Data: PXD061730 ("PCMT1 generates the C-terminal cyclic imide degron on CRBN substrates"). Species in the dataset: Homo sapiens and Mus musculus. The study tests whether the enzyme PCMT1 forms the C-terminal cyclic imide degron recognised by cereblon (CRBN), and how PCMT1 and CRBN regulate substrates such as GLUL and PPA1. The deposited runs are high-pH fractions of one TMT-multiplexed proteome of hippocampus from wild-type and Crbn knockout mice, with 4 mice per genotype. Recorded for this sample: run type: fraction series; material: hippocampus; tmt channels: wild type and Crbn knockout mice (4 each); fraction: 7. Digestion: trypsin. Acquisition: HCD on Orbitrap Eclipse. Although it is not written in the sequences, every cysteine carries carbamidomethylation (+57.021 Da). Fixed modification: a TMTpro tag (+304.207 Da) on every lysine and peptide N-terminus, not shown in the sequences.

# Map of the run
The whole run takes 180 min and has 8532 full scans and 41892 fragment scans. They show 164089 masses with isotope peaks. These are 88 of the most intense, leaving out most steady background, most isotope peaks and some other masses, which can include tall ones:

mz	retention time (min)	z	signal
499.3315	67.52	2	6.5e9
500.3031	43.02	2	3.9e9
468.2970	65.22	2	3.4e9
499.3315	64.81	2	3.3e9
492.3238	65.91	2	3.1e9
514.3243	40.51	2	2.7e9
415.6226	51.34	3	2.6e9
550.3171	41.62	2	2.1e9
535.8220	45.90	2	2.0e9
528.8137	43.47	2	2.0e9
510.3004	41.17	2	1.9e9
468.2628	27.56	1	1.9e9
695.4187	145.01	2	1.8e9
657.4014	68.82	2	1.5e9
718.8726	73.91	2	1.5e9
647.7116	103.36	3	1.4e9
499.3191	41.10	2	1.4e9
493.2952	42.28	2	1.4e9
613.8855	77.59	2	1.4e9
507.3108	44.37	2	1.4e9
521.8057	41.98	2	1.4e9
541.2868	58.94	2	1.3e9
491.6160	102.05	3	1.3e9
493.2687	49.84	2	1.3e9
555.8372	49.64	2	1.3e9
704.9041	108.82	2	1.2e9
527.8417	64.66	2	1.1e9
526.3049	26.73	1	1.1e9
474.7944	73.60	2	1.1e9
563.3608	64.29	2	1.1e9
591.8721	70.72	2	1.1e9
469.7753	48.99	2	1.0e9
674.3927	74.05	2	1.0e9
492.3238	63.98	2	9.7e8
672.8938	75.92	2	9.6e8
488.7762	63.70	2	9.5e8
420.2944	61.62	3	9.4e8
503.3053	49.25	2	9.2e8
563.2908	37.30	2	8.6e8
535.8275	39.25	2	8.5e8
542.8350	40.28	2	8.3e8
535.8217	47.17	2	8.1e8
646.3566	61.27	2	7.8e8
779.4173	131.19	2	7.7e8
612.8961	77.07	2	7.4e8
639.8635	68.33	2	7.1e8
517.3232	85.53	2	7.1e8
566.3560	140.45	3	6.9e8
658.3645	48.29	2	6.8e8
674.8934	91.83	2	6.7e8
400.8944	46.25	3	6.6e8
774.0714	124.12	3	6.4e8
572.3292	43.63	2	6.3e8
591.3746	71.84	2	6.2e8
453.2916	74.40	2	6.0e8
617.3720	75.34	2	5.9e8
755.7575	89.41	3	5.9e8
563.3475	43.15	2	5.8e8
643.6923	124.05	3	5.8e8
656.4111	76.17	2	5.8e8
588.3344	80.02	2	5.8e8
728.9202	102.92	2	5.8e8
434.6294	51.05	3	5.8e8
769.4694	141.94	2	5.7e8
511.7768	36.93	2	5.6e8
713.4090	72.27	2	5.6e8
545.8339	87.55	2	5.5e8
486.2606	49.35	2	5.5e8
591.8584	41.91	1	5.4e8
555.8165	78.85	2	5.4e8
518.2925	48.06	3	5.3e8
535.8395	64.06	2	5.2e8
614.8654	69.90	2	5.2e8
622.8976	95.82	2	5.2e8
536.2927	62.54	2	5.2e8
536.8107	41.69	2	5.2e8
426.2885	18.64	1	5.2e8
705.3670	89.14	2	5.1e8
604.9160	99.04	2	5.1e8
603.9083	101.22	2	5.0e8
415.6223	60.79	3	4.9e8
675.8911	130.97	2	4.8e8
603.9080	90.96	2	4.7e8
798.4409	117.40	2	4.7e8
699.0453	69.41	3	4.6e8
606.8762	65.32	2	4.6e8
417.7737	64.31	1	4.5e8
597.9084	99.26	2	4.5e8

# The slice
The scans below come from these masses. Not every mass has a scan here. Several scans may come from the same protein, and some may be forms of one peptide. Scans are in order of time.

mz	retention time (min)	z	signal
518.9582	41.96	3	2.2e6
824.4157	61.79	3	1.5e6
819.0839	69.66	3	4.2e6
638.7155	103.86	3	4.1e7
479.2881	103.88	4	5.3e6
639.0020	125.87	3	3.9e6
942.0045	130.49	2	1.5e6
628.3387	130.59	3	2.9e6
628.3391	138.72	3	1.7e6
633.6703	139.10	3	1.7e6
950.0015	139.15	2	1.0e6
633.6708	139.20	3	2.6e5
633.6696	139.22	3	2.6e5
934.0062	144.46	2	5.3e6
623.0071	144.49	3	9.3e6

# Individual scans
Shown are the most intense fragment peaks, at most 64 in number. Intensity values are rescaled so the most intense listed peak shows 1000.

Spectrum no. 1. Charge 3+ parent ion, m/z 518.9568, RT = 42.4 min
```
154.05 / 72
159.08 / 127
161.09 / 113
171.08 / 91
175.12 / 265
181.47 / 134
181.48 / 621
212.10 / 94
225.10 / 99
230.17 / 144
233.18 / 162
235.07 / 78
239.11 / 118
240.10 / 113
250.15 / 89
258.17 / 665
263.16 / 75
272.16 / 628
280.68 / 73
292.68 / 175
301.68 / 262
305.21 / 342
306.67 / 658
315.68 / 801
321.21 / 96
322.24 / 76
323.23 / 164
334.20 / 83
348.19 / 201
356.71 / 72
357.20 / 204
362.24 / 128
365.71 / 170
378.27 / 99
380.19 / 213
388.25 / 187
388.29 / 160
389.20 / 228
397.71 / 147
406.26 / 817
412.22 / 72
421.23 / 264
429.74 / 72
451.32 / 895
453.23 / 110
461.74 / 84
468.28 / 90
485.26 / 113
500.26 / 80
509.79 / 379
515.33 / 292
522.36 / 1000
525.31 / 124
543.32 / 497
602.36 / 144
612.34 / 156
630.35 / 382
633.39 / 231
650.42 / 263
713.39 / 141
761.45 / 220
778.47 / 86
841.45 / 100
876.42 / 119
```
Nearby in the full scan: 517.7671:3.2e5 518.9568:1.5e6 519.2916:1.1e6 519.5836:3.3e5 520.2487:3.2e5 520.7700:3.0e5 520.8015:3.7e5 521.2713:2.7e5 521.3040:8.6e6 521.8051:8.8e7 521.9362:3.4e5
Best hit: THSM[Oxidation]QQAK
Est. probability: 0.99
Also possible: none close
Ions assigned:
451.32 y1
522.36 y2
650.42 y3
778.47 y4
406.26 b1
543.32 b2
272.16 b2(2+)
630.35 b3
315.68 b3(2+)
389.20 b4(2+)
453.23 b5(2+)
633.39 y3-NH3
761.45 y4-NH3
525.31 b2-H2O
263.16 b2-H2O(2+)
612.34 b3-H2O
306.67 b3-H2O(2+)
713.39 b4-CH4SO
380.19 b4-H2O(2+)
841.45 b5-CH4SO
378.27 a1
515.33 a2
602.36 a3
225.10 internal HS
235.07 internal SM[Oxidation]
305.21 whole tag

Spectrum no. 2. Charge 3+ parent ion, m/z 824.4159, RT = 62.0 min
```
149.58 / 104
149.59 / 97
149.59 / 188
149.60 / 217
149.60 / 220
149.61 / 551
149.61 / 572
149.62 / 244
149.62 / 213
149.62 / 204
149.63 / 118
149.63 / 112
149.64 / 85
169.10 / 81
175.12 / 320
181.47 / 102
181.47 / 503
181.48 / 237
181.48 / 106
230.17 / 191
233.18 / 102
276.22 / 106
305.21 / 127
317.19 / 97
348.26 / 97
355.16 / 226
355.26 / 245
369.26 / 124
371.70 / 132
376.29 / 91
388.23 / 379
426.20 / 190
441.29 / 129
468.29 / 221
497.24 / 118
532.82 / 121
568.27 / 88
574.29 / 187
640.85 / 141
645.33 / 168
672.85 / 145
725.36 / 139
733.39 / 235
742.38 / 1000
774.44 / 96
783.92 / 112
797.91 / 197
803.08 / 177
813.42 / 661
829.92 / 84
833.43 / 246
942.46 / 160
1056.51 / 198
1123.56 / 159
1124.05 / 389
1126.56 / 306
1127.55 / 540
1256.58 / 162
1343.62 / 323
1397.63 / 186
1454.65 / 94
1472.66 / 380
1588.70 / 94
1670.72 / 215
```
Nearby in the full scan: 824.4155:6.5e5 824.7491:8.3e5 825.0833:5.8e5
Best hit: KM[Oxidation]DESEANEAPAGEAAAR
Est. probability: 0.99
Also possible: none close
Ions assigned:
175.12 y1
317.19 y3
388.23 y4
574.29 y6
645.33 y7
742.38 y8
371.70 y8(2+)
813.42 y9
942.46 y10
1056.51 y11
1127.55 y12
1256.58 y13
1343.62 y14
1472.66 y15
369.26 b1(2+)
672.85 b6(2+)
829.92 b9(2+)
725.36 y8-NH3
1454.65 y15-H2O
1670.72 y17-CH4SO
803.08 prec-CH4SO(3+)
355.16 internal PAGE
426.20 internal PAGEA
497.24 internal PAGEAA
305.21 whole tag

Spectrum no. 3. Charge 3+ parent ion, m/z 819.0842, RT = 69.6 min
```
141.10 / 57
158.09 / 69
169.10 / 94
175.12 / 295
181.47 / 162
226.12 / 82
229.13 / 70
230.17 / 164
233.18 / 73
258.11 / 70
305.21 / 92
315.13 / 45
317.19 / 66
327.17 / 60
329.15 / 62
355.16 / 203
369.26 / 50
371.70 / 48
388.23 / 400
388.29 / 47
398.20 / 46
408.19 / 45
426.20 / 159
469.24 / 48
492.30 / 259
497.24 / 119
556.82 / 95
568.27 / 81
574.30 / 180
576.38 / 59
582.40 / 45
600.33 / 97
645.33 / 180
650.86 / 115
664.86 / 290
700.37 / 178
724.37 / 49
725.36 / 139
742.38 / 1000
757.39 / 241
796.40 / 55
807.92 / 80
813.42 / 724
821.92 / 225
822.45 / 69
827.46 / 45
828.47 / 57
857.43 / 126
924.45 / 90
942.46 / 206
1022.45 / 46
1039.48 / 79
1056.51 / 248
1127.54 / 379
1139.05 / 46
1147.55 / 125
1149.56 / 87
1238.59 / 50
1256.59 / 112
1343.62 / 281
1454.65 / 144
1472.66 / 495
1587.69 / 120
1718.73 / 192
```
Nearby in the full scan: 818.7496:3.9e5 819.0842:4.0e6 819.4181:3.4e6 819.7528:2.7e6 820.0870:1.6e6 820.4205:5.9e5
Against scan 2, this peptide measures about 16.00 Da lighter. Recurring here: that scan's y8(2+), y9, y10, y11, y12, y13, y14 and y15. Moved by the same mass, divided by the ion's charge: scan 2's b6(2+) to 664.86, b9(2+) to 821.92.
Best hit: KMDESEANEAPAGEAAAR
Est. probability: 0.99
Also possible: none close
Ions assigned:
175.12 y1
317.19 y3
388.23 y4
574.30 y6
645.33 y7
742.38 y8
371.70 y8(2+)
813.42 y9
942.46 y10
1056.51 y11
1127.54 y12
1256.59 y13
1343.62 y14
1472.66 y15
1587.69 y16
1718.73 y17
369.26 b1(2+)
492.30 b3(2+)
556.82 b4(2+)
600.33 b5(2+)
664.86 b6(2+)
700.37 b7(2+)
757.39 b8(2+)
821.92 b9(2+)
857.43 b10(2+)
158.09 y1-NH3
229.13 y2-NH3
724.37 y8-H2O
725.36 y8-NH3
796.40 y9-NH3
924.45 y10-H2O
1039.48 y11-NH3
1238.59 y13-H2O
1454.65 y15-H2O
141.10 internal AP-CO
169.10 internal AP
226.12 internal PAG
258.11 internal AGE
315.13 internal EAN
329.15 internal AGEA
355.16 internal PAGE
426.20 internal PAGEA
497.24 internal PAGEAA
305.21 whole tag

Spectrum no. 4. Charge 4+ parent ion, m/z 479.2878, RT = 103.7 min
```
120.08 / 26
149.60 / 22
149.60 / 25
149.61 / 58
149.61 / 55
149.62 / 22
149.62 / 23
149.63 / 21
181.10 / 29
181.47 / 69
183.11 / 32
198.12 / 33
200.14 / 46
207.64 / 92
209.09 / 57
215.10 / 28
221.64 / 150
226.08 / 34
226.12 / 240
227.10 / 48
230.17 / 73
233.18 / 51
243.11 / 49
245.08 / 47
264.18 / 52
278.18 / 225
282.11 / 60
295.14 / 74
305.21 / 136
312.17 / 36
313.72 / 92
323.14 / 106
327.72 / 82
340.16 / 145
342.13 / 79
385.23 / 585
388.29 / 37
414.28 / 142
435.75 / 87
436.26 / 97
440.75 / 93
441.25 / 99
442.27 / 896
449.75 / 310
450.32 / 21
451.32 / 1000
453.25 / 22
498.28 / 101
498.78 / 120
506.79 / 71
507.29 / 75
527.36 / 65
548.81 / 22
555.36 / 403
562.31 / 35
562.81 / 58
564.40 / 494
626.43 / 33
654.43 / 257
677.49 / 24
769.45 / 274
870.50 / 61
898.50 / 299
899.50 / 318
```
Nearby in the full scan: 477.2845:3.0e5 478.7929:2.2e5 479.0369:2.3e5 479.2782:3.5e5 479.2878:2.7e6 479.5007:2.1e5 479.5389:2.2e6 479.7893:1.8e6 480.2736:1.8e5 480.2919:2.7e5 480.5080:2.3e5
Best hit: HLVDEPQNLIK
Est. probability: 0.99
Also possible: none close
Ions assigned:
451.32 y1
564.40 y2
677.49 y3
442.27 b1
221.64 b1(2+)
555.36 b2
278.18 b2(2+)
654.43 b3
327.72 b3(2+)
769.45 b4
385.23 b4(2+)
898.50 b5
449.75 b5(2+)
498.28 b6(2+)
562.31 b7(2+)
440.75 b5-H2O(2+)
414.28 a1
527.36 a2
626.43 a3
870.50 a5
198.12 internal PQ-CO
209.09 internal EP-H2O
215.10 internal VD
226.12 internal PQ
227.10 internal EP
243.11 internal QN
245.08 internal DE
340.16 internal PQN
342.13 internal DEP
453.25 internal PQNL
305.21 whole tag
441.25 b5-H2O(2+) iso1
498.78 b6(2+) iso1
899.50 b5 iso1

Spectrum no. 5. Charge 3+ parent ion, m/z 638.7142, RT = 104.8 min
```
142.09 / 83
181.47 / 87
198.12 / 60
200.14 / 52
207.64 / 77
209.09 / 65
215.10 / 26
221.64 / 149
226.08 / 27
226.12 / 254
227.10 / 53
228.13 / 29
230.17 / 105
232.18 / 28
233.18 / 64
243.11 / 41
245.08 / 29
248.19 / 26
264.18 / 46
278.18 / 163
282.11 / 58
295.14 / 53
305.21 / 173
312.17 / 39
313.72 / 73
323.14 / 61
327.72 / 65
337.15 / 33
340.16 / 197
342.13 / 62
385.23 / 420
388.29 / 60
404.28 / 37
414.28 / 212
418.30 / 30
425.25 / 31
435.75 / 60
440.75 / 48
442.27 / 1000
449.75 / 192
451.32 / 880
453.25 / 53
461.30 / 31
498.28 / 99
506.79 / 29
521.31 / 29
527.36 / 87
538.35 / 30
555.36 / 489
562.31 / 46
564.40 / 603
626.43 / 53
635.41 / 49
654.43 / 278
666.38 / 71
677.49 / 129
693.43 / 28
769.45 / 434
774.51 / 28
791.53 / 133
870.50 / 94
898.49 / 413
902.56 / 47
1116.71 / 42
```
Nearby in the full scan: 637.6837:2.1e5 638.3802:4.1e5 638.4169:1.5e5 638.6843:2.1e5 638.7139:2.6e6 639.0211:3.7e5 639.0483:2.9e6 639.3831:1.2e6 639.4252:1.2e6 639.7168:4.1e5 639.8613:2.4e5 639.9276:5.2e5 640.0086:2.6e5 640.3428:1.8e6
Same neutral mass as scan 4, at another charge. The peaks in common include scan 4's b4(2+), b5, b5(2+), b6(2+), b7(2+), y1, y2 and y3.
Best hit: HLVDEPQNLIK
Est. probability: 0.99
Also possible: none close
Ions assigned:
451.32 y1
564.40 y2
677.49 y3
791.53 y4
442.27 b1
221.64 b1(2+)
555.36 b2
278.18 b2(2+)
654.43 b3
327.72 b3(2+)
769.45 b4
385.23 b4(2+)
898.49 b5
449.75 b5(2+)
498.28 b6(2+)
562.31 b7(2+)
774.51 y4-NH3
902.56 y5-NH3
440.75 b5-H2O(2+)
414.28 a1
527.36 a2
626.43 a3
870.50 a5
198.12 internal PQ-CO
200.14 internal NL-CO
209.09 internal EP-H2O
215.10 internal VD
226.12 internal PQ
227.10 internal EP
228.13 internal NL
243.11 internal QN
245.08 internal DE
340.16 internal PQN
342.13 internal DEP
453.25 internal PQNL
305.21 whole tag

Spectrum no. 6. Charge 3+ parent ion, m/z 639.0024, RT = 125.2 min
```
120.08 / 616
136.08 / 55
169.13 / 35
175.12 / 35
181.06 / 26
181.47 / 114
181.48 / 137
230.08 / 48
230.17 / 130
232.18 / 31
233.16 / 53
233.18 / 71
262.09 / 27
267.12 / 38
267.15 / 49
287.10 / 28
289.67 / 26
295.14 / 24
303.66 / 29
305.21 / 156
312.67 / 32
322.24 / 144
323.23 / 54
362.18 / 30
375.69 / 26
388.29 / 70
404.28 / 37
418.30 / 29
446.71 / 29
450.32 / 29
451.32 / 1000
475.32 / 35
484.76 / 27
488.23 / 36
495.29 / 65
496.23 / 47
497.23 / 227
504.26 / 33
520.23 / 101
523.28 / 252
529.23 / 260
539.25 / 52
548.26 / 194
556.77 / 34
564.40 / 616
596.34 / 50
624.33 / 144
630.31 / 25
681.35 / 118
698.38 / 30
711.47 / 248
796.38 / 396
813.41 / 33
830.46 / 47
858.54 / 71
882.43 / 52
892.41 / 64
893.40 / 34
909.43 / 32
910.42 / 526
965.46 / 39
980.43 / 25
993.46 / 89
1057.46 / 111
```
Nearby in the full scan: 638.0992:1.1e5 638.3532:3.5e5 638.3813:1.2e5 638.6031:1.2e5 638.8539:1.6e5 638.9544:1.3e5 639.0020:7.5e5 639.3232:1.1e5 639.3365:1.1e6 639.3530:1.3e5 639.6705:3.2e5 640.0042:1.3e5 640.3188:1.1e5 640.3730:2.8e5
Best hit: W[Dioxidation]TGDNM[Oxidation]FFIK
Est. probability: 0.90
Also possible: none close
Ions assigned:
451.32 y1
564.40 y2
711.47 y3
858.54 y4
523.28 b1
624.33 b2
681.35 b3
796.38 b4
910.42 b5
1057.46 b6
892.41 b5-H2O
893.40 b5-NH3
993.46 b6-CH4SO
495.29 a1
596.34 a2
882.43 a5
230.08 internal DN
262.09 internal NM[Oxidation]
267.15 internal FF-CO
287.10 internal GDN
295.14 internal FF
120.08 imm F
305.21 whole tag

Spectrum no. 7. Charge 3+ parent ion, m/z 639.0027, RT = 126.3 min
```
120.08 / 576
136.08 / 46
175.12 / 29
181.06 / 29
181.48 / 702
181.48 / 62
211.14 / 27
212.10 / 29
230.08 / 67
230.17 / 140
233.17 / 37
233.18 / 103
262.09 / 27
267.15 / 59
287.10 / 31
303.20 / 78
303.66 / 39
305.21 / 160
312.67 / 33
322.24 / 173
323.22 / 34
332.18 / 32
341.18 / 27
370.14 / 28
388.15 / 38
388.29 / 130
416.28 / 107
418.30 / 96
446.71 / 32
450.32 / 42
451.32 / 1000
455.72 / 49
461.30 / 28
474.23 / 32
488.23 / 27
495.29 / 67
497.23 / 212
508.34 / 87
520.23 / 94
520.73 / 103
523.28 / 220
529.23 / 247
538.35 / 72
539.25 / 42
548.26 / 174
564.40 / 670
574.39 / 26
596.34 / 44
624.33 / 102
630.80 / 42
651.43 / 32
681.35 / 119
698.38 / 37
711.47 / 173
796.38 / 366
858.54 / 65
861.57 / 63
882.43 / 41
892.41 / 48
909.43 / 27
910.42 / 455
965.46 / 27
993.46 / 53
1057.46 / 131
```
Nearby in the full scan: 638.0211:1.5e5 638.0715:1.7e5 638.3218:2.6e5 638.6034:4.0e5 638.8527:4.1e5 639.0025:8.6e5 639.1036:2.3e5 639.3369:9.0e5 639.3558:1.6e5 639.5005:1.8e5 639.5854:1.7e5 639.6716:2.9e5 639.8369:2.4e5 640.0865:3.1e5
Same precursor as scan 6. Recurring here: scan 6's b3, b4, b5, b6, y1, y2, y3 and y4.
Best hit: W[Dioxidation]TGDNM[Oxidation]FFIK
Est. probability: 0.90
Also possible: none close
Ions assigned:
451.32 y1
564.40 y2
711.47 y3
858.54 y4
523.28 b1
624.33 b2
681.35 b3
796.38 b4
910.42 b5
1057.46 b6
892.41 b5-H2O
993.46 b6-CH4SO
495.29 a1
596.34 a2
882.43 a5
230.08 internal DN
262.09 internal NM[Oxidation]
287.10 internal GDN
388.15 internal TGDN
120.08 imm F
305.21 whole tag

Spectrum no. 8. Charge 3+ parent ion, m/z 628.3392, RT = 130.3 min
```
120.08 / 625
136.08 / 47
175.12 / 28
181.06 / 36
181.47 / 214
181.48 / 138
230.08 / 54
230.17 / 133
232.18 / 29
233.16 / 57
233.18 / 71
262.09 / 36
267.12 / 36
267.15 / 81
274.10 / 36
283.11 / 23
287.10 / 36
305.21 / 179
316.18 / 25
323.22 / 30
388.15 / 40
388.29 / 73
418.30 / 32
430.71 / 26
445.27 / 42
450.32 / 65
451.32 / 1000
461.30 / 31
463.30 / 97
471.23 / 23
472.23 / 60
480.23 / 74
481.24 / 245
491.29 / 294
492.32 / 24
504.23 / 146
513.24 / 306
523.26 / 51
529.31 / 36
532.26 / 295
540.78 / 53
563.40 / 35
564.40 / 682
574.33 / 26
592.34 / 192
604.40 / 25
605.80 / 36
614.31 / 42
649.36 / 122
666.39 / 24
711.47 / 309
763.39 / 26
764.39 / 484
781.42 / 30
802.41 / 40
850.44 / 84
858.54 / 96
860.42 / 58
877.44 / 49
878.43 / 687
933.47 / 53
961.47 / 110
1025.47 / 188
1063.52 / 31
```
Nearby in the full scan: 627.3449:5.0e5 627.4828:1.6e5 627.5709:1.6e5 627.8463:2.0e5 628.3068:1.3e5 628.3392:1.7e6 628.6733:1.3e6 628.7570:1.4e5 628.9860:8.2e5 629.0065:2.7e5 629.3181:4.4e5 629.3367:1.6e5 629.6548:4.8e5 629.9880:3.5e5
Against scan 6, the neutral mass is about 31.99 Da lighter. The peaks in common include that scan's y1, y2, y3 and y4. Moved by the same mass: scan 6's b1 to 491.29, b2 to 592.34, b3 to 649.36, b4 to 764.39, b5 to 878.43.
Best hit: WTGDNM[Oxidation]FFIK
Est. probability: 0.99
Also possible: none close
Ions assigned:
451.32 y1
564.40 y2
711.47 y3
858.54 y4
491.29 b1
592.34 b2
649.36 b3
764.39 b4
878.43 b5
1025.47 b6
574.33 b2-H2O
860.42 b5-H2O
961.47 b6-CH4SO
463.30 a1
850.44 a5
230.08 internal DN
262.09 internal NM[Oxidation]
274.10 internal TGD
287.10 internal GDN
388.15 internal TGDN
120.08 imm F
305.21 whole tag

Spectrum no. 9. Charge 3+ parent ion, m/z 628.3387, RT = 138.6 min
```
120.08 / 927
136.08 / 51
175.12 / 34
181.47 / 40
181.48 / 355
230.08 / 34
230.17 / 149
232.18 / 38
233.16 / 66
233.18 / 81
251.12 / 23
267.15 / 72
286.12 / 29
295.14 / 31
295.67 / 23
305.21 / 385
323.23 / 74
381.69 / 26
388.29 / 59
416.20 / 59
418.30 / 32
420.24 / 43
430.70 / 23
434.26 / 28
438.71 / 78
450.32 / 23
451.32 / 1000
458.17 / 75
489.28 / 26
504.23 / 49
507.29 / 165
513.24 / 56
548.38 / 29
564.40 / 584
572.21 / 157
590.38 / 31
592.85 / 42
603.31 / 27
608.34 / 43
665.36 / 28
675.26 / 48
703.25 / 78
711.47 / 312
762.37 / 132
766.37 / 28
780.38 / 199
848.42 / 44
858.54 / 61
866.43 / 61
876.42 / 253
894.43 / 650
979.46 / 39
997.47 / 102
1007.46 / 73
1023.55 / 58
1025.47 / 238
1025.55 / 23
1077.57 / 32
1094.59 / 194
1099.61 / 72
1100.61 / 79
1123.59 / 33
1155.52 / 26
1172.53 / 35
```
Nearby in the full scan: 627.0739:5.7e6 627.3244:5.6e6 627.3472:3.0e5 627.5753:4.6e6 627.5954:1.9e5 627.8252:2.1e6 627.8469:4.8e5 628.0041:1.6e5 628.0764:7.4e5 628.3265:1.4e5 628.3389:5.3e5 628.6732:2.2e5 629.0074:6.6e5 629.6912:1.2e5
Same precursor as scan 8, but 8 min later. A modification may sit on another residue here, which would move the fragments between the two sites. The peaks in common include that scan's b6, y1, y2, y3 and y4.
Best hit: W[Oxidation]TGDNMFFIK
Est. probability: 0.90
Also possible: none close
Ions assigned:
451.32 y1
564.40 y2
711.47 y3
858.54 y4
507.29 b1
608.34 b2
665.36 b3
780.38 b4
894.43 b5
1025.47 b6
1172.53 b7
762.37 b4-H2O
876.42 b5-H2O
1007.46 b6-H2O
1155.52 b7-NH3
866.43 a5
997.47 a6
230.08 internal DN
267.15 internal FF-CO
295.14 internal FF
120.08 imm F
305.21 whole tag

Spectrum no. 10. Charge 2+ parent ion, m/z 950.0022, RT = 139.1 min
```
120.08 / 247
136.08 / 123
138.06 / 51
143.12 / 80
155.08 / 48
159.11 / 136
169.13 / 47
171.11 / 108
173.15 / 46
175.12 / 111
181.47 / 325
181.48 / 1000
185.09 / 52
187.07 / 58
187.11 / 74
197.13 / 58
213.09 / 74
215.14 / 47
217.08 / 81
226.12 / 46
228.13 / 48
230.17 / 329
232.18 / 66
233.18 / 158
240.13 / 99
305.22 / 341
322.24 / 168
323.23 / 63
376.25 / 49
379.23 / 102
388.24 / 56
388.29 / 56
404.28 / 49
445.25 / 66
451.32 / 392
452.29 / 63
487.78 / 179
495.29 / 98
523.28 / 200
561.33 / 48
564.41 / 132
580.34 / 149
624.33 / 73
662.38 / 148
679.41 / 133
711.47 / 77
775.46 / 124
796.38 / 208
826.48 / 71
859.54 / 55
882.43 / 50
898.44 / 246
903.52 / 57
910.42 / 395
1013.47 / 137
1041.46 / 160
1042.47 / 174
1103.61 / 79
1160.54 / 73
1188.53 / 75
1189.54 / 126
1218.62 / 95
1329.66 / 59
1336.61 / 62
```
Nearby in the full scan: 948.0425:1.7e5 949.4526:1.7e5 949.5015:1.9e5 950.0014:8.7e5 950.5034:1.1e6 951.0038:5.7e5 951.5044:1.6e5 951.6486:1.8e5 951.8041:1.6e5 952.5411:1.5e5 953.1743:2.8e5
Relative to scan 6, the neutral mass is about 16.00 Da lighter. The peaks in common include scan 6's b1, b2, b4, b5, y1, y2 and y3. Shifted by that mass: scan 6's b6 to 1041.46.
Best hit: W[Dioxidation]TGDNMFFIK
Est. probability: 0.90
Also possible: none close
Ions assigned:
451.32 y1
564.41 y2
711.47 y3
495.29 y5(2+)
523.28 b1
624.33 b2
796.38 b4
910.42 b5
1041.46 b6
1188.53 b7
882.43 a5
1013.47 a6
1160.54 a7
120.08 imm F
305.22 whole tag
1042.47 b6 iso1

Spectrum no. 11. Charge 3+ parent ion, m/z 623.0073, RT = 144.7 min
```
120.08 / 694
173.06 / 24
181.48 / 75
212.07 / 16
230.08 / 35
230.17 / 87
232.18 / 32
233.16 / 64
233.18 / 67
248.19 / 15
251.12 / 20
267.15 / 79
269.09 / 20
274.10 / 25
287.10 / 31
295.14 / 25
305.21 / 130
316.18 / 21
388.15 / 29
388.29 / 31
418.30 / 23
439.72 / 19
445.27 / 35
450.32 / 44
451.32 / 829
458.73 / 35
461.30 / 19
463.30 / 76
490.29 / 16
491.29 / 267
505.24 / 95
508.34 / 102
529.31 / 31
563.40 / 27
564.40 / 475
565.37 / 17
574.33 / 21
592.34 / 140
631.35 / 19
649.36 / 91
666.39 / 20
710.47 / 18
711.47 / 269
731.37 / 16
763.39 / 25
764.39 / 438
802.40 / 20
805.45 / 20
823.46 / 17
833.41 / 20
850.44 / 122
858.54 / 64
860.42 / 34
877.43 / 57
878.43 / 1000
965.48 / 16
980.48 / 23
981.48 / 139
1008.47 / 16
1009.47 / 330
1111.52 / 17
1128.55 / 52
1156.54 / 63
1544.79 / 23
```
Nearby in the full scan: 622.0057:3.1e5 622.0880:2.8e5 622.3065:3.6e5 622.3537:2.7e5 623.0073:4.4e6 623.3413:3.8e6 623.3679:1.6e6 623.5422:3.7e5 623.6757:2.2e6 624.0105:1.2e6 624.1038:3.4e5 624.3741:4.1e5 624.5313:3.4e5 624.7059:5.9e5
Compared with scan 9, the neutral mass is about 15.99 Da lighter. Recurring here: scan 9's y1, y2, y3 and y4. Shifted by that mass: scan 9's b1 to 491.29, b2 to 592.34, b3 to 649.36, b4 to 764.39, b5 to 878.43.
Best hit: WTGDNMFFIK
Est. probability: 0.99
Also possible: none close
Ions assigned:
451.32 y1
564.40 y2
711.47 y3
858.54 y4
491.29 b1
592.34 b2
649.36 b3
764.39 b4
878.43 b5
1009.47 b6
1156.54 b7
574.33 b2-H2O
631.35 b3-H2O
860.42 b5-H2O
463.30 a1
850.44 a5
981.48 a6
1128.55 a7
173.06 internal GD
230.08 internal DN
267.15 internal FF-CO
274.10 internal TGD
287.10 internal GDN
295.14 internal FF
388.15 internal TGDN
120.08 imm F
305.21 whole tag

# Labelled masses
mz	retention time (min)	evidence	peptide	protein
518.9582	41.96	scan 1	THSM[Oxidation]QQAK	Oxr1
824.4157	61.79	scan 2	KM[Oxidation]DESEANEAPAGEAAAR	Oxr1
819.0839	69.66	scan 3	KMDESEANEAPAGEAAAR	Oxr1
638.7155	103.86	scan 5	HLVDEPQNLIK	ALB of Bos taurus, a contaminant
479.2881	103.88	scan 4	HLVDEPQNLIK	ALB of Bos taurus, a contaminant
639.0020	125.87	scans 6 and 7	W[Dioxidation]TGDNM[Oxidation]FFIK	Oxr1
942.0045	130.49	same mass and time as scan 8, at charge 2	WTGDNM[Oxidation]FFIK	Oxr1
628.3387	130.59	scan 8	WTGDNM[Oxidation]FFIK	Oxr1
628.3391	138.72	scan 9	W[Oxidation]TGDNMFFIK	Oxr1
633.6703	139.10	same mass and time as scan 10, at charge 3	W[Dioxidation]TGDNMFFIK	Oxr1
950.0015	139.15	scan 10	W[Dioxidation]TGDNMFFIK	Oxr1
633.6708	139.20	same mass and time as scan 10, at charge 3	W[Dioxidation]TGDNMFFIK	Oxr1
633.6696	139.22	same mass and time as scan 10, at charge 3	W[Dioxidation]TGDNMFFIK	Oxr1
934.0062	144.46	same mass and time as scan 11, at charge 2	WTGDNMFFIK	Oxr1
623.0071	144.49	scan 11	WTGDNMFFIK	Oxr1

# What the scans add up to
- Scans 1, 2, 3, 6, 7, 8, 9, 10 and 11: 3 peptides of Oxidation resistance protein 1 (Oxr1, Q4KMM3). These scans cover residues 501-508, 625-642 and 801-810 of its 866 residues.